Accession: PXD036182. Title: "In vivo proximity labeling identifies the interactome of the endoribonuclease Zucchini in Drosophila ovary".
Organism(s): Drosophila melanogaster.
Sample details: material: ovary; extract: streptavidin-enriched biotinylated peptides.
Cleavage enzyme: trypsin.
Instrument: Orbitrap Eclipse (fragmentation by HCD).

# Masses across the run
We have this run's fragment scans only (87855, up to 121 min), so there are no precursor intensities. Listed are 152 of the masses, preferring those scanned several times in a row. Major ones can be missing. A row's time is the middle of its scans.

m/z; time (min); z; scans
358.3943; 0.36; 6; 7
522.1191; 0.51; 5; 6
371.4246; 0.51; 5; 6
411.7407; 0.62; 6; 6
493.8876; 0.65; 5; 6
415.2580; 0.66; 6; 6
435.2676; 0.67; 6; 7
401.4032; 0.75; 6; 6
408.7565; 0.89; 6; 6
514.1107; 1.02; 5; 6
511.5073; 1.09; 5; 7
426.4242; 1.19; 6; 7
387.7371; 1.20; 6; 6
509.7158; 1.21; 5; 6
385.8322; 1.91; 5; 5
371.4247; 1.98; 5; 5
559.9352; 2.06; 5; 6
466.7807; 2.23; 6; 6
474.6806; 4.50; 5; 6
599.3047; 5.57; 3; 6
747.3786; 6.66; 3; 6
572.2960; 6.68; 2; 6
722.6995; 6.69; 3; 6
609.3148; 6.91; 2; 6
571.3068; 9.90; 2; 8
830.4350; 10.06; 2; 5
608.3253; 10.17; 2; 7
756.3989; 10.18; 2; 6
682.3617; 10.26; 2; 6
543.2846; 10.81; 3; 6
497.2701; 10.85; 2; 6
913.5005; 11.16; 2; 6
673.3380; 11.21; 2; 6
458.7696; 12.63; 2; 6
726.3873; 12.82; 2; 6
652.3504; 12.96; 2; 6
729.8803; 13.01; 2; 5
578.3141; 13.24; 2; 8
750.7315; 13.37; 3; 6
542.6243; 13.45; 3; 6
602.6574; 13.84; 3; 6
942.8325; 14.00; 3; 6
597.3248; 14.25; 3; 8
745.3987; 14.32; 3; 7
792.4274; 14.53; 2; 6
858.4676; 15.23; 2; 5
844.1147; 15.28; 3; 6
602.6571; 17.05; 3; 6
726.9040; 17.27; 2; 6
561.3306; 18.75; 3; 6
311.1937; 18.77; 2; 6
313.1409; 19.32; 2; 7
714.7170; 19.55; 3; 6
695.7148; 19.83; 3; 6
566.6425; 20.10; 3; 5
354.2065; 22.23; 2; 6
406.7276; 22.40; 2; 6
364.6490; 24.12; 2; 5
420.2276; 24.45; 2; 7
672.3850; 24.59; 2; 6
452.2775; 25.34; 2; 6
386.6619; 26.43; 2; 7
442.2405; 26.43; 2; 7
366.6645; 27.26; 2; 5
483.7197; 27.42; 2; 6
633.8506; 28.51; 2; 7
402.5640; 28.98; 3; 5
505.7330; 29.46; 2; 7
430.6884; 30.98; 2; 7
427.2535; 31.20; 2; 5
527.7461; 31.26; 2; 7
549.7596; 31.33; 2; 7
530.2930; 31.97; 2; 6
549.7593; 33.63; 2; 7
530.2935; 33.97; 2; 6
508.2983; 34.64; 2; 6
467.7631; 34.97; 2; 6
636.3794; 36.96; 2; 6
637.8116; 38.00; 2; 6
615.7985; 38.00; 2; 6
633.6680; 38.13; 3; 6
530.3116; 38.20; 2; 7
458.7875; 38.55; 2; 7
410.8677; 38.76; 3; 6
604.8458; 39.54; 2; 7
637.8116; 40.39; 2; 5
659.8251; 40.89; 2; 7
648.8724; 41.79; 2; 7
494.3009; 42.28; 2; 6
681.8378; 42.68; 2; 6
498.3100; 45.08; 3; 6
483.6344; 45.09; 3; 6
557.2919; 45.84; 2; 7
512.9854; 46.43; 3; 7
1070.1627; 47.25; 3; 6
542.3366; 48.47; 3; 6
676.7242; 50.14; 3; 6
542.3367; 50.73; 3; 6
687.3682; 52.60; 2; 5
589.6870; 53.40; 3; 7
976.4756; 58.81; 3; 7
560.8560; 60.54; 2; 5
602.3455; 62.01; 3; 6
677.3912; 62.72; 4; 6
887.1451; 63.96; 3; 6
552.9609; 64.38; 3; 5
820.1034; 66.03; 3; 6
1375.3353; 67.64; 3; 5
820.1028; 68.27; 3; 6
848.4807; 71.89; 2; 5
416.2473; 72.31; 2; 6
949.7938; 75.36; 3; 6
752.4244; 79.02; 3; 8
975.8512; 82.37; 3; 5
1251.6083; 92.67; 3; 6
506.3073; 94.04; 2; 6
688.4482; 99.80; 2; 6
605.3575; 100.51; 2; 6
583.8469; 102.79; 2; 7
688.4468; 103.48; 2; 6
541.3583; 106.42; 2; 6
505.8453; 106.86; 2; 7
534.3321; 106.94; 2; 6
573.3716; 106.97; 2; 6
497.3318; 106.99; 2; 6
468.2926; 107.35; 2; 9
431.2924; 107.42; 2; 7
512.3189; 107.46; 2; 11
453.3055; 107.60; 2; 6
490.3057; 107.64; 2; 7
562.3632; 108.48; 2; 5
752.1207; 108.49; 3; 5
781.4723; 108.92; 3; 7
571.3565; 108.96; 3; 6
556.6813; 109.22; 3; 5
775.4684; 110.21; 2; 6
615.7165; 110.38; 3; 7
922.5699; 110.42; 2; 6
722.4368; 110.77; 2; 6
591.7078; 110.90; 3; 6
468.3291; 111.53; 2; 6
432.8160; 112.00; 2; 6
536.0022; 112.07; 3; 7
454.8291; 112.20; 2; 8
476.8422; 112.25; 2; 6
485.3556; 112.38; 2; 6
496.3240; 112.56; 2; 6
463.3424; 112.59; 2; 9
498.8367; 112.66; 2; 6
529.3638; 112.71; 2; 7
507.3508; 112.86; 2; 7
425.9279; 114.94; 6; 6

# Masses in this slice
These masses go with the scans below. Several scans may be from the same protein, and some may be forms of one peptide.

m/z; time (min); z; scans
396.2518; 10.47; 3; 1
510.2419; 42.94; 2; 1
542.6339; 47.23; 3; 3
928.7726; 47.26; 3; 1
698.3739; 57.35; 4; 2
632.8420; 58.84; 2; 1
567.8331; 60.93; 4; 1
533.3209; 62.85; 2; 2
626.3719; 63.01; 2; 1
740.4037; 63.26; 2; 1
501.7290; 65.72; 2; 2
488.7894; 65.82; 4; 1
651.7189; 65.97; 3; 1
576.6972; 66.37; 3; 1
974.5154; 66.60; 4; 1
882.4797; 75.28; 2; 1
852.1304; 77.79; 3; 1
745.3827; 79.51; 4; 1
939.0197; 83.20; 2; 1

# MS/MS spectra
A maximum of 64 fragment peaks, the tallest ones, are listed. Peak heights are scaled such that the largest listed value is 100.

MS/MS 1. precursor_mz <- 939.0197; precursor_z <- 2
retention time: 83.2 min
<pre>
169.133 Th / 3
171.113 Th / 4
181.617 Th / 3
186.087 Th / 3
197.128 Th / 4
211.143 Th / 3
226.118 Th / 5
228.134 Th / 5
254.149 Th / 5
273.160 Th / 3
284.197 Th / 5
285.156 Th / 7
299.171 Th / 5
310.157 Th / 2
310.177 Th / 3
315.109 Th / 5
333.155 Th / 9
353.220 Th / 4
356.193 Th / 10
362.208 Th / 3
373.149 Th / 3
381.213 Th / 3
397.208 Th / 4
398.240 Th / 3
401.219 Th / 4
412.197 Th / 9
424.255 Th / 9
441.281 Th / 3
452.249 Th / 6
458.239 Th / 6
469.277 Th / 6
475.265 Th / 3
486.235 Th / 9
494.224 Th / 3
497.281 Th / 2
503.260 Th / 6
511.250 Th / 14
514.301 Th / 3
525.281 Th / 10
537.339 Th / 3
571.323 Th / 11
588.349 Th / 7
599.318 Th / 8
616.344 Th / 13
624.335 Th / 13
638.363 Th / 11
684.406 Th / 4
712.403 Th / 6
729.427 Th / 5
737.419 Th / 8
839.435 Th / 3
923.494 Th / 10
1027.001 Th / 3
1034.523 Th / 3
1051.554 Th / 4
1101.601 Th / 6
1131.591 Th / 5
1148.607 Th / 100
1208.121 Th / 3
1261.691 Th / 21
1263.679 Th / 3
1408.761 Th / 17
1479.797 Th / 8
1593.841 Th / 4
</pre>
Annotated peaks:
171.113  b2
186.087  internal NA
211.143  internal LP
226.118  internal PQ
228.134  internal LN
284.197  b3
285.156  internal GLN
299.171  internal LNA
310.177  y2
333.155  internal NAF
356.193  internal GLNA
381.213  b4-NH3
397.208  y3
398.240  b4
412.197  internal PQW
441.281  a5
452.249  b5-NH3
469.277  b5
494.224  y4-NH3
511.250  y4
525.281  internal LPQW
588.349  a6
599.318  b6-NH3
616.344  b6
624.335  y5
638.363  internal PQWLI
712.403  b7-NH3
729.427  b7
737.419  y6
923.494  y7
1034.523  y8-NH3
1051.554  y8
1131.591  y9-NH3
1148.607  y9
1261.691  y10
1408.761  y11
1479.797  y12
1593.841  y13
Putative IDs:
#1 LGLNAFLPQWLINSYK, almost certain, 99%
Source protein: Nuclear pore complex protein Nup160 homolog (Nup160, Q9VKJ3)

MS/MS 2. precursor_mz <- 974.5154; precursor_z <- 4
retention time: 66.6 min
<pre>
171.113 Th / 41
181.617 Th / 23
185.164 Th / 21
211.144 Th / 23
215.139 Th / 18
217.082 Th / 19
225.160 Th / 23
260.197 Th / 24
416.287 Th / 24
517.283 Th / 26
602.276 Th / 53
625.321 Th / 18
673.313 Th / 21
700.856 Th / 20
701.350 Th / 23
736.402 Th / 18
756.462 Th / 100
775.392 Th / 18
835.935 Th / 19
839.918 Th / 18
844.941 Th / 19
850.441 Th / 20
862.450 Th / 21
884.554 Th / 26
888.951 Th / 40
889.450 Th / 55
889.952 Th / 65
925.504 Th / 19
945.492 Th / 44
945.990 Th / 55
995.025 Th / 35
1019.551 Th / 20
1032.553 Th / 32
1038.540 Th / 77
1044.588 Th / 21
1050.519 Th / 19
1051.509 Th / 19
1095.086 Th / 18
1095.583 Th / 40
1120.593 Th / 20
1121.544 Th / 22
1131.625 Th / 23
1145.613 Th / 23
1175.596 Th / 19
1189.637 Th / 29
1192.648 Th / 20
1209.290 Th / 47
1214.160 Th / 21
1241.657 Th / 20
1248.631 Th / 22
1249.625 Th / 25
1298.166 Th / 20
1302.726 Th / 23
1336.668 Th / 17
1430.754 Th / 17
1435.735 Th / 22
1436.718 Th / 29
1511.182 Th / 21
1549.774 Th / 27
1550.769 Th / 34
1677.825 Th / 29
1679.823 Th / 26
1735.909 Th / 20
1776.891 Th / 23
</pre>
Annotated peaks:
171.113  b2
260.197  y2
416.287  y4
756.462  y8
775.392  y14++
844.941  b16-H2O++
884.554  y9
888.951  y16++
889.450  y16++ 13C
889.952  y16++ 13C2
945.492  y17++
945.990  y17++ 13C
995.025  y18++
1038.540  y19++
1044.588  y10
1095.086  y20++
1095.583  y20++ 13C
1145.613  y21++
1189.637  b11
1209.290  y33+++
1302.726  b12
1435.735  y13
1549.774  y14
1550.769  y14 13C
1677.825  y15
1776.891  y16
Putative IDs:
#1 IGVPFIRQ(+0.98)GYGLSESTLSVLVQNDEFC(+57.02)KPGSVGVLK, about even, 55%
#2 IGVPFIRQGYGLSESTLSVLVQNDEFC(+57.02)KPGSVGVLK via the M+1 peak, less likely, 10%
#3 IGVPFIR(+0.98)QGYGLSESTLSVLVQNDEFC(+57.02)KPGSVGVLK, less likely, 5%
#4 something unlisted, less likely, 30%
Source protein: Luciferin 4-monooxygenase (Dmel\CG6178, Q9VCC6), if the peptide is right

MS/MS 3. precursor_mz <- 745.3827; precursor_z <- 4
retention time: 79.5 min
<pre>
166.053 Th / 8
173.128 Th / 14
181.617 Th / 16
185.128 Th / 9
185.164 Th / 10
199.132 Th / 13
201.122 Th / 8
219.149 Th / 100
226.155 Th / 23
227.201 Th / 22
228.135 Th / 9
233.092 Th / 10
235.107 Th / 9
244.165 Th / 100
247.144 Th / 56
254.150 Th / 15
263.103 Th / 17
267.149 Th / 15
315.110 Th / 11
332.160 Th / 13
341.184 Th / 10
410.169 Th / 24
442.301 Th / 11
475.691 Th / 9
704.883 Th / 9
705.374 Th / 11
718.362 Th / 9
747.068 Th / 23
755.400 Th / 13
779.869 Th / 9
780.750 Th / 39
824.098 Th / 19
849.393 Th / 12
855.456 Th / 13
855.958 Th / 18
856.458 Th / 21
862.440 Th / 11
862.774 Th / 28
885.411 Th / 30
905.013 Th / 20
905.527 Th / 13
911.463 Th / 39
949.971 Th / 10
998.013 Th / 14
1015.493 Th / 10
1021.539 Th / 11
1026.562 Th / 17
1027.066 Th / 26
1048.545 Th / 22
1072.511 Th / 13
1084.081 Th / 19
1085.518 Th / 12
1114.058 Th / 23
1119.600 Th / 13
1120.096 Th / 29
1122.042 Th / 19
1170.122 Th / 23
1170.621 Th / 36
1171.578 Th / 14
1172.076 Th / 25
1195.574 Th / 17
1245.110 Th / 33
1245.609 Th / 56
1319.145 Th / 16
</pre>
Annotated peaks:
219.149  a2
226.155  y2-H2O
244.165  y2
247.144  b2
410.169  internal FFD
442.301  y4
824.098  y22+++
862.440  y23+++
862.774  y23+++ 13C
911.463  y24+++
1026.562  y18++
1027.066  y18++ 13C
1084.081  y19++
1119.600  y20++
1120.096  y20++ 13C
1170.122  y21++
1170.621  y21++ 13C
Putative IDs:
#1 VFFDMTADNEPLGRIVMELRSDVVPK, highly likely, 90%
Source protein: Peptidyl-prolyl cis-trans isomerase (Cyp1, P25007)

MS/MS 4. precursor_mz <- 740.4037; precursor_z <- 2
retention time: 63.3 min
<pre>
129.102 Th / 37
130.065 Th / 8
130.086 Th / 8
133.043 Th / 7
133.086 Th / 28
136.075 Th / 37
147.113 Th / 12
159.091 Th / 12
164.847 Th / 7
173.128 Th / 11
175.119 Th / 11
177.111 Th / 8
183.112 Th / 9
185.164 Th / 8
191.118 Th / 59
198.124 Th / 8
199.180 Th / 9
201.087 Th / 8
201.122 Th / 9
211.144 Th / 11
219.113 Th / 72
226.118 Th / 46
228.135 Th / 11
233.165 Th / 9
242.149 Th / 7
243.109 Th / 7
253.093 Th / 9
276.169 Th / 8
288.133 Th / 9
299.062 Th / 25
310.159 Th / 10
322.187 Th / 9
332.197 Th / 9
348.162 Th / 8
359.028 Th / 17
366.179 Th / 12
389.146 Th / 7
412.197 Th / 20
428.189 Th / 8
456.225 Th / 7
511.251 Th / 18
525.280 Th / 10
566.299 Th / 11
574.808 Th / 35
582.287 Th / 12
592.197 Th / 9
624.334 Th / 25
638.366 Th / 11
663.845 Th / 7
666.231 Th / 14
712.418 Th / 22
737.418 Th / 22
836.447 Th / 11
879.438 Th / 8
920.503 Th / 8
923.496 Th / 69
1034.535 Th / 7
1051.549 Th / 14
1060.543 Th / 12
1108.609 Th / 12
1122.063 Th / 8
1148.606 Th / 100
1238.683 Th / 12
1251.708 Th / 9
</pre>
Relative to scan 1, this peptide measures about 397.23 Da lighter. Recurring here: scan 1's y4, y5, y6, y7, y8 and y9. Moved by the same mass: scan 1's b6 to 219.113 (b2 here), b7 to 332.197 (b3 here).
Annotated peaks:
129.102  y1-H2O
130.086  y1-NH3
136.075  immonium Y
147.113  y1
159.091  immonium W
191.118  a2
198.124  internal PQ-CO
211.144  internal LP
219.113  b2
226.118  internal PQ
228.135  internal IN
332.197  b3
412.197  internal PQW
511.251  y4
525.280  internal LPQW
566.299  y9-NH3++
574.808  y9++
624.334  y5
638.366  internal PQWLI
737.418  y6
923.496  y7
1034.535  y8-NH3
1051.549  y8
1148.606  y9
Putative IDs:
#1 AFLPQWLINSYK, almost certain, 99%
Source protein: Nuclear pore complex protein Nup160 homolog (Nup160, Q9VKJ3)

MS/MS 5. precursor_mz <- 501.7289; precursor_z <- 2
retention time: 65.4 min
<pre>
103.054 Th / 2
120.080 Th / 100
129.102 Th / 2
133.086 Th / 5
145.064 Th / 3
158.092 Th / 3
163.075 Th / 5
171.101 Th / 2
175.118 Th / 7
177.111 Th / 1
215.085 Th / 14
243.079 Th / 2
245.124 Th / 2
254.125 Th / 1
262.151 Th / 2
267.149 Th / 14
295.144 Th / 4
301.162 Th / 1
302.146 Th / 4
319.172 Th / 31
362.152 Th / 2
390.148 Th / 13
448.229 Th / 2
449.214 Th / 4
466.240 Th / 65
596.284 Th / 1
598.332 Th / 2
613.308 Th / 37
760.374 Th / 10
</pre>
Annotated peaks:
120.080  immonium F
158.092  y1-NH3
175.118  y1
215.085  a2
243.079  b2
245.124  y2-NH3
262.151  y2
267.149  internal FF-CO
295.144  internal FF
301.162  y3-H2O
302.146  y3-NH3
319.172  y3
362.152  a3
390.148  b3
448.229  y4-H2O
449.214  y4-NH3
466.240  y4
596.284  y5-NH3
613.308  y5
760.374  y6
Putative IDs:
#1 C(+39.99)VFFFGSR, more likely than not, 75%
#2 something unlisted, less likely, 25%
Source protein: Cytokine-like nuclear factor N-PAC (Ndf, Q8T079), if the peptide is right

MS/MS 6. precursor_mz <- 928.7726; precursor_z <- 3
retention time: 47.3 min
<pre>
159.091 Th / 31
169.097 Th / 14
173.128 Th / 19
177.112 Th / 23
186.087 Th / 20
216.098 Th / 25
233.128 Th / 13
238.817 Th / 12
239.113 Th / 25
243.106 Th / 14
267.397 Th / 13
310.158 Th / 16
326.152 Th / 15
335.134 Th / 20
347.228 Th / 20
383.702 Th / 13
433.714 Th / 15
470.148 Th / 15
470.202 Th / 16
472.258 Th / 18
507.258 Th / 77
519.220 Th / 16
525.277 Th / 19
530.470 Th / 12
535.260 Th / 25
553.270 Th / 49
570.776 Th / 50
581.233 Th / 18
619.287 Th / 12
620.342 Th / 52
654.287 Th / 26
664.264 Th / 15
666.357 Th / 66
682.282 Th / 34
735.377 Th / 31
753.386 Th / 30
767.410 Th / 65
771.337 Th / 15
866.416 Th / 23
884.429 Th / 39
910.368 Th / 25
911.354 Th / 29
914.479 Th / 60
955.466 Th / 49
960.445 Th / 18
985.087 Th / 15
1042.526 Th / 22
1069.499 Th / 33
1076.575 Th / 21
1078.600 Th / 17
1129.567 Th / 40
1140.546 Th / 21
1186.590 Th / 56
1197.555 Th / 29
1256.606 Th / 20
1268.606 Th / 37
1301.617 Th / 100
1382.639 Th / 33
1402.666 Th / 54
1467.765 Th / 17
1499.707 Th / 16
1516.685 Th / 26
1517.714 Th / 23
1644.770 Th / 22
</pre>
Annotated peaks:
186.087  internal AN
216.098  internal NT
239.113  b2
347.228  y3
433.714  b9-H2O++
507.258  y4
525.277  a6
535.260  b11++
553.270  b6
570.776  b12++
620.342  y5
666.357  b7
735.377  b8-H2O
753.386  b8
767.410  y6
866.416  b9-H2O
884.429  b9
914.479  y7
955.466  b10
1042.526  y8
1069.499  b11
1129.567  y9
1140.546  b12
1186.590  y10
1197.555  b13
1268.606  b14
1301.617  y11
1382.639  b15
1402.666  y12
1644.770  y15
Putative IDs:
#1 HTGSGILSMANAGANTN(+0.98)GSQFFIC(+57.02)TVK, almost certain, 99%
Source protein: Peptidyl-prolyl cis-trans isomerase (Cyp1, P25007)

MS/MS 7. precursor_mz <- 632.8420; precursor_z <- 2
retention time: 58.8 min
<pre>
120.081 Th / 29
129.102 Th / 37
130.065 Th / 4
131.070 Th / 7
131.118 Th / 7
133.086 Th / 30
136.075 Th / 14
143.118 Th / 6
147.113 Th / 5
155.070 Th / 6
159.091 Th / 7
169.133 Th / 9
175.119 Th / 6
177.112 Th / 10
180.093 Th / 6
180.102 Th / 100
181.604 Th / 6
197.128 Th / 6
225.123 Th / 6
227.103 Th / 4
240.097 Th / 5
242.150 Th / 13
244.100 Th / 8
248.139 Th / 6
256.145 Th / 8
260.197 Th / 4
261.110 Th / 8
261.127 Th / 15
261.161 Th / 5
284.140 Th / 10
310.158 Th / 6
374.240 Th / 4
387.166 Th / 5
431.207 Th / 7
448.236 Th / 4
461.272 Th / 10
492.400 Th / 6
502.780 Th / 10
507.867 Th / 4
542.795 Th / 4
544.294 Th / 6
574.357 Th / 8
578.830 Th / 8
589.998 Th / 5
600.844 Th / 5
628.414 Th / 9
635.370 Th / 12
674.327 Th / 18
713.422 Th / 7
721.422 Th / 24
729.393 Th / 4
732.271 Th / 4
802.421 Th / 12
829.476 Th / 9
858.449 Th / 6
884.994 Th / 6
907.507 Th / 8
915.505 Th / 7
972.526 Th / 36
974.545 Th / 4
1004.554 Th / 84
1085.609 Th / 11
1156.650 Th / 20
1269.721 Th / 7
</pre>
Annotated peaks:
120.081  immonium F
129.102  y1-H2O
147.113  y1
159.091  immonium W
197.128  b2-CH4SO
260.197  y2
261.127  b2
374.240  y3
431.207  internal PWF
461.272  y4
502.780  y8++
544.294  internal PWFL
574.357  y5
600.844  prec-CH4SO++
721.422  y6
907.507  y7
1004.554  y8
Putative IDs:
#1 LM(+15.99)PWFLSNLK, almost certain, 99%
Source protein: Nuclear pore complex protein Nup160 homolog (Nup160, Q9VKJ3)
Likely also present: IQQFLLAIGIKPEC(+57.02)LR/3 at m/z 633.70, with y1 175.119, b2 242.150, y3 448.236, y5 674.327, y6 802.421, y7 915.505, y8 972.526, y9 1085.609, y10 1156.650

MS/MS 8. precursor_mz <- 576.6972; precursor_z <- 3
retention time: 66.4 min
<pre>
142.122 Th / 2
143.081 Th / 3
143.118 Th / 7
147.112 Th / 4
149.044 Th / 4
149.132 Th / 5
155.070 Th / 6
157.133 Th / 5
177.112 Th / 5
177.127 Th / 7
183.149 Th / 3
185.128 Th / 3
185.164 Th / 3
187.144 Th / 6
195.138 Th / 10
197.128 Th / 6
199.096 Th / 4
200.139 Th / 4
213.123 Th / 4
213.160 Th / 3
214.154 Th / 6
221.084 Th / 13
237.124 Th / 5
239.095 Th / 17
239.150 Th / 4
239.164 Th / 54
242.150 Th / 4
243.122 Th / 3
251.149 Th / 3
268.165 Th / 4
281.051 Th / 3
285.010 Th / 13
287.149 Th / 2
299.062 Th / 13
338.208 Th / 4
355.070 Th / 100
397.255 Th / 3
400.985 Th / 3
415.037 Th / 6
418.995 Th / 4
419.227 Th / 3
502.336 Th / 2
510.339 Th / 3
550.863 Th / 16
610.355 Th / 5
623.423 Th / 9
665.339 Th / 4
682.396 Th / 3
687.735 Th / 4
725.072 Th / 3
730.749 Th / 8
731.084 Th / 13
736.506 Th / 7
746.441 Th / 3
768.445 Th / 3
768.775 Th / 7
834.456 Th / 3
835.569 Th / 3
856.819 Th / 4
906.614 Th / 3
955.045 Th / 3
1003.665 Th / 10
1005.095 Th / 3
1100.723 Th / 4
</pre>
Annotated peaks:
147.112  y1
214.154  a2
242.150  b2
338.208  b3-NH3
397.255  y3
502.336  y9++
510.339  y4
550.863  y10++
610.355  b6-H2O
623.423  y5
736.506  y6
835.569  y7
906.614  y8
1003.665  y9
1100.723  y10
Putative IDs:
#1 QLLVSSPPAVLILHLK, almost certain, 99%
Source protein: Ubiquitin carboxyl-terminal hydrolase 16/45 (Usp16-45, Q9W4C3)

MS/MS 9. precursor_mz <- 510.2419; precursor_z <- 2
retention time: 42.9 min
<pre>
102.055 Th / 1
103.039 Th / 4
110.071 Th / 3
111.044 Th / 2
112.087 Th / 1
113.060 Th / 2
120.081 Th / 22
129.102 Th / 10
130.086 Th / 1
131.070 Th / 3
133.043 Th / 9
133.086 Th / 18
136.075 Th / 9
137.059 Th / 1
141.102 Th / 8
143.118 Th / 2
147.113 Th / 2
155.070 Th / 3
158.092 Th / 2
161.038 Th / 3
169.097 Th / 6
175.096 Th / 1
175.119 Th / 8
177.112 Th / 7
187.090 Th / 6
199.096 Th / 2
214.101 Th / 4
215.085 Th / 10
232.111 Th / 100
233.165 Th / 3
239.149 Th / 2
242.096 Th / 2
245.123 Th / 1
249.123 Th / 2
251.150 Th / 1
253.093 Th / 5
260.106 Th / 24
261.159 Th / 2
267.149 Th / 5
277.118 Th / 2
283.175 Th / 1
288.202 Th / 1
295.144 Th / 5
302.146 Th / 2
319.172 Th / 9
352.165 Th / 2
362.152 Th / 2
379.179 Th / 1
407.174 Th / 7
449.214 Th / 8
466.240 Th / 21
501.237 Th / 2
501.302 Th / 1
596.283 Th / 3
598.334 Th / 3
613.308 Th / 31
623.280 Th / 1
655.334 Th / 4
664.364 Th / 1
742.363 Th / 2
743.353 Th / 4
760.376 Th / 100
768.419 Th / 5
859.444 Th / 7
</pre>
Annotated peaks:
112.087  immonium R-NH3
120.081  immonium F
133.043  a1
158.092  y1-NH3
175.119  y1
232.111  a2
242.096  b2-H2O
245.123  y2-NH3
260.106  b2
267.149  internal FF-CO
295.144  internal FF
302.146  y3-NH3
319.172  y3
352.165  internal FFG
379.179  a3
407.174  b3
449.214  y4-NH3
466.240  y4
501.237  prec-H2O++
596.283  y5-NH3
613.308  y5
742.363  y6-H2O
743.353  y6-NH3
760.376  y6
859.444  y7
Putative IDs:
#1 C(+57.02)VFFFGSR, almost certain, 99%
Source protein: Cytokine-like nuclear factor N-PAC (Ndf, Q8T079)

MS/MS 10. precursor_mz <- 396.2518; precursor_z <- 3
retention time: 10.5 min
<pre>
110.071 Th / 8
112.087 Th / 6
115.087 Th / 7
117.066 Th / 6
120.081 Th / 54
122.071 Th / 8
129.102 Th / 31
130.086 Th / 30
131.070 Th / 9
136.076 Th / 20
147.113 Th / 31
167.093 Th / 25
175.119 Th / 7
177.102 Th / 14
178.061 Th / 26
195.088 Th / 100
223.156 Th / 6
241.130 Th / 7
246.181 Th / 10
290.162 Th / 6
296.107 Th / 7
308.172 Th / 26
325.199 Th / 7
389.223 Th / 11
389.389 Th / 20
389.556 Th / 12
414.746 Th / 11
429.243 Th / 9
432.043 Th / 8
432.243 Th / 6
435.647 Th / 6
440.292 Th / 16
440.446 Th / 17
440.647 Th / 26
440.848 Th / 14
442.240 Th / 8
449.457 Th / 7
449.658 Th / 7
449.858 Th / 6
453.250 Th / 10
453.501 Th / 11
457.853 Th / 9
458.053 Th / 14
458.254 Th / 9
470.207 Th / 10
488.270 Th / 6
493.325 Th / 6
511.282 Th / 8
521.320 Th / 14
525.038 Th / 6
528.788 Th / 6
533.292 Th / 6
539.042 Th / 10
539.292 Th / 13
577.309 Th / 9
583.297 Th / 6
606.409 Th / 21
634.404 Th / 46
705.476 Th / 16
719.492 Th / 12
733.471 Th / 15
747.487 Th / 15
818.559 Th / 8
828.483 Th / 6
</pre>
Annotated peaks:
110.071  immonium H
112.087  immonium R-NH3
129.102  y1-H2O
130.086  y1-NH3
147.113  y1
167.093  a2
195.088  b2
246.181  y2
290.162  b3-H2O
308.172  b3
325.199  internal PAR
414.746  b8++
440.292  y8++
458.254  b5-H2O
521.320  internal PARPV
634.404  internal PARPVI
828.483  b8
Putative IDs:
#1 GHLPARPVIVK, almost certain, 99%
Source protein: Large ribosomal subunit protein uL15 (RpL27A, P41092)

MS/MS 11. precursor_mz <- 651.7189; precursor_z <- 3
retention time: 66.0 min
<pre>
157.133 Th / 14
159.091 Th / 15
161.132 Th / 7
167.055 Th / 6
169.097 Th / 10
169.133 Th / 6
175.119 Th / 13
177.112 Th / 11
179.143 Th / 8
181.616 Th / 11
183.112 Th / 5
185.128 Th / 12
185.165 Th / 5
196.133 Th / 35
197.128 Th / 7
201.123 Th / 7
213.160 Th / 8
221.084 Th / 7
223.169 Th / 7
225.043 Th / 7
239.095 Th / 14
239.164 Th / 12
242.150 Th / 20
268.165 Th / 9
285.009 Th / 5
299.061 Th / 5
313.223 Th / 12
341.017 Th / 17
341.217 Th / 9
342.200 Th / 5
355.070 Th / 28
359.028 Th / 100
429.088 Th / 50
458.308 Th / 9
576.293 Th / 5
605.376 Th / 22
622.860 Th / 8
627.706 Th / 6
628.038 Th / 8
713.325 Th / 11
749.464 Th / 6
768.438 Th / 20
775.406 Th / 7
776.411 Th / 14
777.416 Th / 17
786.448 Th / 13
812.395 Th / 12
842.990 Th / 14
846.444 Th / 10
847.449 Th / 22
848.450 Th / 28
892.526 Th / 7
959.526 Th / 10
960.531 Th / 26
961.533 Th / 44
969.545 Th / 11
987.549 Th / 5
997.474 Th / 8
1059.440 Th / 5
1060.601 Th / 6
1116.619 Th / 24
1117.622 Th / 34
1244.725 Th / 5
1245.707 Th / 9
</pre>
Annotated peaks:
169.097  b2
175.119  y1
268.165  b3
458.308  y4
622.860  y10++
627.706  y16+++
628.038  y16+++ 13C
749.464  y6
786.448  y13++
842.990  y14++
892.526  y15++
969.545  y8
1116.619  y9
1117.622  y9 13C
Putative IDs:
#1 APVIDLVKFGYYKLLGR via the M+1 peak, highly likely, 90%
Source protein: Large ribosomal subunit protein uL15 (RpL27A, P41092)

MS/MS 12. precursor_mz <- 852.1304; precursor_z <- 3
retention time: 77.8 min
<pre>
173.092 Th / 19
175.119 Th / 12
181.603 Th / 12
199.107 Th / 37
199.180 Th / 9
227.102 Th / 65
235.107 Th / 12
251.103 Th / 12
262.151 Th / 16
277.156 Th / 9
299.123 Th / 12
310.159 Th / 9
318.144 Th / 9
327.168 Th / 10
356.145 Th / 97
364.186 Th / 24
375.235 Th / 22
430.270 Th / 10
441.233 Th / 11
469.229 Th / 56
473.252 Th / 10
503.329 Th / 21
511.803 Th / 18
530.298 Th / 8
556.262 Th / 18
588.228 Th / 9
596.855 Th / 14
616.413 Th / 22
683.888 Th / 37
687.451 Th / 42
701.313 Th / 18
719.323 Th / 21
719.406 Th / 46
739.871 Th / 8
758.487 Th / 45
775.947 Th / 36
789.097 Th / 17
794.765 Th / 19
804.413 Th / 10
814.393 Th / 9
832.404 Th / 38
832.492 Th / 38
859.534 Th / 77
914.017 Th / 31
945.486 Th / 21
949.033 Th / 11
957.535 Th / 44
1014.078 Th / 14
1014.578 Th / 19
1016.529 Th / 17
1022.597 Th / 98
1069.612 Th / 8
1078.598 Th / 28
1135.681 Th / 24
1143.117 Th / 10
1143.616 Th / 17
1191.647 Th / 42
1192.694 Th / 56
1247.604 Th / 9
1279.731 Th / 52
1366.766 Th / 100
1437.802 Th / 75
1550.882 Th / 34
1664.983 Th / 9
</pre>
Annotated peaks:
173.092  b2
175.119  y1
199.107  internal TP
227.102  internal PE
251.103  internal SY
262.151  y2
277.156  internal YL
356.145  internal PEE
364.186  internal LSY
375.235  y3
430.270  y8++
469.229  internal PEEL
503.329  y4
511.803  y9++
556.262  internal PEELS
596.855  y11++
616.413  y5
683.888  y13++
687.451  y6
719.323  internal PEELSY
719.406  y14++
758.487  y7
775.947  y15++
794.765  y22+++
832.492  y16++
859.534  y8
914.017  y17++
957.535  y18++
1014.078  y19++
1014.578  y19++ 13C
1022.597  y9
1078.598  y20++
1135.681  y10
1143.117  y21++
1143.616  y21++ 13C
1191.647  y22++
1192.694  y11
1279.731  y12
1366.766  y13
1437.802  y14
1550.882  y15
Putative IDs:
#1 ATPEELSYLLASSGLYTAALKLSR, almost certain, 99%
Source protein: Nuclear pore complex protein Nup160 homolog (Nup160, Q9VKJ3)

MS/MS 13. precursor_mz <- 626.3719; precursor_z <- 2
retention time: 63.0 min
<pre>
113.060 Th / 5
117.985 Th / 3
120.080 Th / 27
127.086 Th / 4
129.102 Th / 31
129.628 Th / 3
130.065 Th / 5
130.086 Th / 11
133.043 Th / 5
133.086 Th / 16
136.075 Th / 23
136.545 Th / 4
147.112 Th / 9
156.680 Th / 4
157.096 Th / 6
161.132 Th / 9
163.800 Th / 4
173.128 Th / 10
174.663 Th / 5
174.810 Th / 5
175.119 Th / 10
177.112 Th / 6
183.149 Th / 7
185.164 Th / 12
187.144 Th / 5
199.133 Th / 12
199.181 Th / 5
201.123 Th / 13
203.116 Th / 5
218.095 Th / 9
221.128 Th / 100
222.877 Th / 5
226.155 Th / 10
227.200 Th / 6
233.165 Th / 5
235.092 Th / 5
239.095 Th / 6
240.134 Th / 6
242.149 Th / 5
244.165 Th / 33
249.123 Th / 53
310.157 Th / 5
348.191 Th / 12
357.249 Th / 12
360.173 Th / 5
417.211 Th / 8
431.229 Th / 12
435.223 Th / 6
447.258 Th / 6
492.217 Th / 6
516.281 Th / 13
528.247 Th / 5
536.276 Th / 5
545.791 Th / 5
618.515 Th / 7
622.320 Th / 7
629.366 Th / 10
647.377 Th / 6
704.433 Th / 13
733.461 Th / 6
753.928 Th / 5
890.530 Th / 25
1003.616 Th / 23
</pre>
Annotated peaks:
120.080  immonium F
129.102  y1-H2O
130.086  y1-NH3
147.112  y1
173.128  internal LS-CO
201.123  internal LS
221.128  a2
226.155  y2-H2O
244.165  y2
249.123  b2
348.191  internal FLS
357.249  y3
431.229  b4-H2O
435.223  internal SVTF
447.258  internal FLSV
704.433  y6
890.530  y8
1003.616  y9
Putative IDs:
#1 TFLSVTFVIPK, almost certain, 99%
Source protein: phosphatidylinositol-3,5-bisphosphate 3-phosphatase (Mtmr6, Q8MLR7)

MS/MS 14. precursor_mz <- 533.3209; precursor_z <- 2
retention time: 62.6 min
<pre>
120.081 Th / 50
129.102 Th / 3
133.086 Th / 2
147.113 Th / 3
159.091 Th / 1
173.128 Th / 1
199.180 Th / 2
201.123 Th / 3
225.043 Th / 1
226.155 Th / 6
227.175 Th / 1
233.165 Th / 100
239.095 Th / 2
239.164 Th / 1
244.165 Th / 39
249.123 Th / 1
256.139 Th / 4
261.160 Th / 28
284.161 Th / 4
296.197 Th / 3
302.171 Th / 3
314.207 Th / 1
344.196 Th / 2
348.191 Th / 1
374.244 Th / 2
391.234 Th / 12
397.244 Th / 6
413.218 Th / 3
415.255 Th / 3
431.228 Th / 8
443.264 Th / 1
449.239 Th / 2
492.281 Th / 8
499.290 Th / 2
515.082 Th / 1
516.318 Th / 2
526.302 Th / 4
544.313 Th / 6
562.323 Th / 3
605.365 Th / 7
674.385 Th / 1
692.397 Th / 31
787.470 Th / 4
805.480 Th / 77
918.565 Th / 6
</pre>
Annotated peaks:
120.081  immonium F
129.102  y1-H2O
147.113  y1
173.128  internal LS-CO
199.180  internal IL-CO
201.123  internal LS
226.155  y2-H2O
227.175  internal IL
233.165  a2
244.165  y2
249.123  internal TF
261.160  b2
284.161  internal SLT-H2O
296.197  internal ILS-H2O
302.171  internal SLT
314.207  internal ILS
374.244  b3
391.234  y3
415.255  internal LSLT
443.264  b4-H2O
449.239  internal SLTF
492.281  y4
605.365  y5
674.385  y6-H2O
692.397  y6
787.470  y7-H2O
805.480  y7
918.565  y8
Putative IDs:
#1 FILSLTFPK, almost certain, 99%
Source protein: AT18312p (CG10407-RA, C1C588)

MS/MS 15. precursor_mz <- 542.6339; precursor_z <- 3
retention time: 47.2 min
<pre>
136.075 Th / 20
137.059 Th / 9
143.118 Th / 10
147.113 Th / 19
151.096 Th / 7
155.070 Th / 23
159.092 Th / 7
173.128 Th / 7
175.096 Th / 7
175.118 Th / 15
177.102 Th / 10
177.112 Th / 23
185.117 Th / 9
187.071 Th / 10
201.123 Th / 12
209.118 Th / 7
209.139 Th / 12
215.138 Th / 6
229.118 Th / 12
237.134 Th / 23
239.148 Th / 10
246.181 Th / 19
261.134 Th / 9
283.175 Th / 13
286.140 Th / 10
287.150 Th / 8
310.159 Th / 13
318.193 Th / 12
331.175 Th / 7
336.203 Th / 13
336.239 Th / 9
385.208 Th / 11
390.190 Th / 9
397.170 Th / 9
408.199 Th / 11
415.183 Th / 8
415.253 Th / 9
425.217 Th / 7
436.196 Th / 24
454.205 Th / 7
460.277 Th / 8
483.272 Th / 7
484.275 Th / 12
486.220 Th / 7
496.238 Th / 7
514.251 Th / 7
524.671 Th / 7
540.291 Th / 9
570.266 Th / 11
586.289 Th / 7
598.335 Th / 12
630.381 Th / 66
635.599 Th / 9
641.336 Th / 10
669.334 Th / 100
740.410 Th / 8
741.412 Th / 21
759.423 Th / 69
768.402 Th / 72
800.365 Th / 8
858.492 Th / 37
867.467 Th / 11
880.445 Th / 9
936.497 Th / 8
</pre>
Annotated peaks:
147.113  y1
173.128  y3++
187.071  internal GE
201.123  internal EV-CO
209.139  a2
229.118  internal EV
237.134  b2
246.181  y2
286.140  internal GEV
318.193  b3-H2O
336.203  b3
385.208  internal GEVV
415.183  internal EGLD
460.277  y4
483.272  b4
540.291  b5
630.381  y6
641.336  a6
669.334  b6
740.410  a7
741.412  y7-H2O
759.423  y7
768.402  b7
858.492  y8
867.467  b8
Putative IDs:
#1 HVVFGEVVEGLDVVK, almost certain, 99%
Source protein: Peptidyl-prolyl cis-trans isomerase (Cyp1, P25007)

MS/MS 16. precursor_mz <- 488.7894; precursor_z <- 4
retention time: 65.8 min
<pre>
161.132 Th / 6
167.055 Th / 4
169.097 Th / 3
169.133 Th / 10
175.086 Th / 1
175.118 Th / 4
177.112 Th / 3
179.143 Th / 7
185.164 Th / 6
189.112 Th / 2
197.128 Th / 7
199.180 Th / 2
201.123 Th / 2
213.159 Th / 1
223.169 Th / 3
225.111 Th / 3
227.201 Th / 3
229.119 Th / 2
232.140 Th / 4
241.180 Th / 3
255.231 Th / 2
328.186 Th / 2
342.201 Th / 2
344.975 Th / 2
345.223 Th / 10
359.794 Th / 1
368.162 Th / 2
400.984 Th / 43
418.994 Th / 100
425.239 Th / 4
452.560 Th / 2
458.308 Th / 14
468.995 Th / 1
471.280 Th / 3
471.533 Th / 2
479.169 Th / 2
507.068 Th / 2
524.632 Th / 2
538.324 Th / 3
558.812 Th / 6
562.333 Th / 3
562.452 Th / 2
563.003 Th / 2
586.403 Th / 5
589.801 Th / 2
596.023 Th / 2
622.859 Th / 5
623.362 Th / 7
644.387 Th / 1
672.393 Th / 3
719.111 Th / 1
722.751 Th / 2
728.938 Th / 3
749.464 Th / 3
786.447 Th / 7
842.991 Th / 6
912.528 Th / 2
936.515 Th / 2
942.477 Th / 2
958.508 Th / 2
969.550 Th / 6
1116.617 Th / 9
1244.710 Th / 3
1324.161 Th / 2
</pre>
Annotated peaks:
169.097  b2
175.118  y1
232.140  y2
328.186  internal VID
342.201  internal IDL
345.223  y3
368.162  internal FGY
425.239  internal PVID
458.308  y4
524.632  y13+++
538.324  internal PVIDL
558.812  y9++
562.333  y14+++
586.403  y5
622.859  y10++
623.362  y10++ 13C
672.393  y11++
728.938  y12++
749.464  y6
786.447  y13++
842.991  y14++
912.528  y7
969.550  y8
1116.617  y9
1244.710  y10
Putative IDs:
#1 APVIDLVKFGYYKLLGR, almost certain, 99%
Source protein: Large ribosomal subunit protein uL15 (RpL27A, P41092)

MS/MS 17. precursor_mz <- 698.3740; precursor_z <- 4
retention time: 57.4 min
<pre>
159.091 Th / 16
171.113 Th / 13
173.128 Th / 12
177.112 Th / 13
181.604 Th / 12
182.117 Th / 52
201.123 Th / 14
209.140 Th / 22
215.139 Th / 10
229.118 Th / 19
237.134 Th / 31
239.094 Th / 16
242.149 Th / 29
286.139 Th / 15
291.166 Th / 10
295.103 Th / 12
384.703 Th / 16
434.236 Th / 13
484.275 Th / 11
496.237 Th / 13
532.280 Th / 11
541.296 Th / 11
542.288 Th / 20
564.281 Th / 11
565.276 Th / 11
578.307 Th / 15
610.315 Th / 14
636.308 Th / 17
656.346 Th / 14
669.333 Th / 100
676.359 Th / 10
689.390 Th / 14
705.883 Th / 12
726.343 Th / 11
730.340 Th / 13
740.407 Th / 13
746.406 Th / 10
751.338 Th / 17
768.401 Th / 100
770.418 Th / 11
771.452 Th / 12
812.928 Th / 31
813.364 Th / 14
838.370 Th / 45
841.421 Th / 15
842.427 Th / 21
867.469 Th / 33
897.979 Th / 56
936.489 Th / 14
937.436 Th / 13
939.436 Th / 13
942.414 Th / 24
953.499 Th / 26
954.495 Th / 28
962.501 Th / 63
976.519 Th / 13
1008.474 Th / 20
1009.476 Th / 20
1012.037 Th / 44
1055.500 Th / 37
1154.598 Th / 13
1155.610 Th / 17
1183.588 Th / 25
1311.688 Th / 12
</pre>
Against scan 15, the neutral mass is about 1164.59 Da heavier. Recurring here: that scan's b2, b6, b7 and b8. Moved by the same mass: scan 15's y1 to 1311.688 (y12 here).
Annotated peaks:
171.113  internal GL
201.123  internal EV-CO
209.140  a2
229.118  internal EV
237.134  b2
286.139  internal GEV
291.166  y3
384.703  b7++
434.236  b8++
542.288  y15+++
656.346  y12++
669.333  b6
705.883  y13++
726.343  y7
740.407  a7
746.406  y14-H2O++
768.401  b7
812.928  y15++
813.364  y8
867.469  b8
897.979  y17++
942.414  y9
953.499  y18-H2O++
962.501  y18++
1012.037  y19++
1055.500  y10
1154.598  y22++
1183.588  y11
1311.688  y12
Putative IDs:
#1 HVVFGEVVEGLDVVKKIESYGSQSGK, almost certain, 99%
Source protein: Peptidyl-prolyl cis-trans isomerase (Cyp1, P25007)

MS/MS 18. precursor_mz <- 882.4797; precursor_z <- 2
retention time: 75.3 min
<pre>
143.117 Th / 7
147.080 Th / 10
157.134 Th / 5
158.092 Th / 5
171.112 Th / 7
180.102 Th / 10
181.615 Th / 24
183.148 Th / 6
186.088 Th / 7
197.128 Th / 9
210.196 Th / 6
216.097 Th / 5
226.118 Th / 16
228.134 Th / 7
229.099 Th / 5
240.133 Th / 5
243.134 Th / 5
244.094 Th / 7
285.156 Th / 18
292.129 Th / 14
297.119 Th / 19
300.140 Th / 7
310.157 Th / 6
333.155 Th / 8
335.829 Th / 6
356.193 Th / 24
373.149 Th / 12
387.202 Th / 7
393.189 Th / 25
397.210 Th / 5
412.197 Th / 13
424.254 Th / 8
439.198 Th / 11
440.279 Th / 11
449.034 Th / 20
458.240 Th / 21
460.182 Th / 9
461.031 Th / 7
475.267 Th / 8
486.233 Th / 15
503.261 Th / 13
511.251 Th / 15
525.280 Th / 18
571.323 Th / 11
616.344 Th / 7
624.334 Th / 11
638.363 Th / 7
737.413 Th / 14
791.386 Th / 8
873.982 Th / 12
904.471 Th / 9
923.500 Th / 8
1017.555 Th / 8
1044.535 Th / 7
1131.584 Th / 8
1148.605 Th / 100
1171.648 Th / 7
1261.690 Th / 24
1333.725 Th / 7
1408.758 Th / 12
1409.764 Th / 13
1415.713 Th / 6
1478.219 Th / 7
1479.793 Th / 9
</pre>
Relative to scan 1, the neutral mass is about 113.08 Da lighter. The peaks in common include scan 1's y4, y5, y6, y7, y9, y10, y11 and y12. Moved by the same mass: scan 1's b3 to 171.112 (b2 here), b4 to 285.156 (b3 here), b5 to 356.193 (b4 here), b6 to 503.261 (b5 here), b7 to 616.344 (b6 here).
Annotated peaks:
143.117  a2
171.112  b2
285.156  b3
333.155  internal NAF
356.193  b4
397.210  y3
412.197  internal PQW
475.267  a5
486.233  b5-NH3
503.261  b5
511.251  y4
525.280  internal LPQW
616.344  b6
624.334  y5
638.363  internal PQWLI
737.413  y6
923.500  y7
1131.584  y9-NH3
1148.605  y9
1261.690  y10
1408.758  y11
1409.764  y11 13C
1479.793  y12
Putative IDs:
#1 GLNAFLPQWLINSYK, almost certain, 99%
Source protein: Nuclear pore complex protein Nup160 homolog (Nup160, Q9VKJ3)

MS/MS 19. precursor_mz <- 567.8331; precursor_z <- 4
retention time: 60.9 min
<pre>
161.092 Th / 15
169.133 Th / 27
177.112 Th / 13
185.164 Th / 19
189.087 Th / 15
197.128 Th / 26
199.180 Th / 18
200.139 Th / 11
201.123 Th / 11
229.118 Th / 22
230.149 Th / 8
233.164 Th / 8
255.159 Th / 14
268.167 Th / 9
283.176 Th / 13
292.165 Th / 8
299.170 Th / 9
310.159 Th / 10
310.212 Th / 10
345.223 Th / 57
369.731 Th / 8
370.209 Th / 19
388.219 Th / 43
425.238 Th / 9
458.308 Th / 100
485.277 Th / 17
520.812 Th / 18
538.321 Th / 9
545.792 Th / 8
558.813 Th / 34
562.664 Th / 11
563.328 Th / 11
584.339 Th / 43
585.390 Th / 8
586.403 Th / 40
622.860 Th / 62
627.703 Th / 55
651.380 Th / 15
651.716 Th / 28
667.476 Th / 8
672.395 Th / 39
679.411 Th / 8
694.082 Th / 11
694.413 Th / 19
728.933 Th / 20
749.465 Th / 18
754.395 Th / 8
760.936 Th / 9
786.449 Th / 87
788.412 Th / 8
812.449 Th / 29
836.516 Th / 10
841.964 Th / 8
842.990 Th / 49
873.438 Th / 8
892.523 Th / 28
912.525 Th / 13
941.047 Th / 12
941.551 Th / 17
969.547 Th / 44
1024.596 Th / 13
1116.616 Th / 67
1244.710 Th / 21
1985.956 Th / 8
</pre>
Against scan 16, the neutral mass is about 316.17 Da heavier. Shared peaks include that scan's y9, y9++, y10, y10++, y11++, y12++, y13++ and y14++.
Annotated peaks:
161.092  a2
169.133  internal PV-CO
189.087  b2
197.128  internal PV
200.139  internal KA
201.123  internal ID-CO
229.118  internal ID
230.149  internal TK
268.167  internal APV
292.165  internal YK
299.170  b3-H2O
310.212  internal PVI
345.223  y3
370.209  b4-H2O
388.219  b4
425.238  internal PVID
458.308  y4
520.812  y18++++
538.321  internal PVIDL
558.813  y9++
563.328  prec-H2O++++
584.339  b6
586.403  y5
622.860  y10++
627.703  y16+++
651.380  y17+++
651.716  y17+++ 13C
672.395  y11++
679.411  b7-H2O
694.082  y18+++
694.413  y18+++ 13C
728.933  y12++
749.465  y6
786.449  y13++
812.449  b8
841.964  b15++
842.990  y14++
892.523  y15++
912.525  y7
941.047  y16++
941.551  y16++ 13C
969.547  y8
1024.596  b10
1116.616  y9
1244.710  y10
Putative IDs:
#1 STKAPVIDLVKFGYYKLLGR, almost certain, 99%
Source protein: Large ribosomal subunit protein uL15 (RpL27A, P41092)

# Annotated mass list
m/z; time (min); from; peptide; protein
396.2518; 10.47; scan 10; GHLPARPVIVK; RpL27A
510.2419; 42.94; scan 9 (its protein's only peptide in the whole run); C(+57.02)VFFFGSR; Ndf (rests on one peptide)
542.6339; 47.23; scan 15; HVVFGEVVEGLDVVK; Cyp1
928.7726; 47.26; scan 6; HTGSGILSMANAGANTN(+0.98)GSQFFIC(+57.02)TVK; Cyp1
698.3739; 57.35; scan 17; HVVFGEVVEGLDVVKKIESYGSQSGK; Cyp1
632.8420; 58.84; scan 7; LM(+15.99)PWFLSNLK; Nup160
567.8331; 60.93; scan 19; STKAPVIDLVKFGYYKLLGR; RpL27A
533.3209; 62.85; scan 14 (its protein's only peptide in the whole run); FILSLTFPK; AT18312p (C1C588) (rests on one peptide)
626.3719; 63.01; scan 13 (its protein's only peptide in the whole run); TFLSVTFVIPK; Mtmr6 (rests on one peptide)
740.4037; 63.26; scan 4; AFLPQWLINSYK; Nup160
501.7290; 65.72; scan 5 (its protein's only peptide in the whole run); C(+39.99)VFFFGSR (uncertain); Ndf, if the peptide is right (rests on one peptide)
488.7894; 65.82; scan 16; APVIDLVKFGYYKLLGR; RpL27A
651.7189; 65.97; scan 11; APVIDLVKFGYYKLLGR via the M+1 peak; RpL27A
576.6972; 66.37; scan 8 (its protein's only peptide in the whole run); QLLVSSPPAVLILHLK; Usp16-45 (rests on one peptide)
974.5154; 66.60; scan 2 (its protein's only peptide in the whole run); IGVPFIRQ(+0.98)GYGLSESTLSVLVQNDEFC(+57.02)KPGSVGVLK (uncertain); Luciferin 4-monooxygenase (Q9VCC6), if the peptide is right (rests on one peptide)
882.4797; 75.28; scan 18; GLNAFLPQWLINSYK; Nup160
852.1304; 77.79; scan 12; ATPEELSYLLASSGLYTAALKLSR; Nup160
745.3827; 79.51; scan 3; VFFDMTADNEPLGRIVMELRSDVVPK; Cyp1
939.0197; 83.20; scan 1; LGLNAFLPQWLINSYK; Nup160

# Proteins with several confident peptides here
- Scans 1, 4, 7, 12 and 18: 5 peptides of Nuclear pore complex protein Nup160 homolog (Nup160, Q9VKJ3). These scans cover residues 218-227, 1178-1201 and 1279-1294 of its 1411 residues.
- Scans 3, 6, 15 and 17: 4 peptides of Peptidyl-prolyl cis-trans isomerase (Cyp1, P25007). These scans cover residues 69-94, 155-181 and 189-214 of its 227 residues.
- Scans 10, 11, 16 and 19: 3 peptides of Large ribosomal subunit protein uL15 (RpL27A, P41092). These scans cover residues 96-126 of its 149 residues.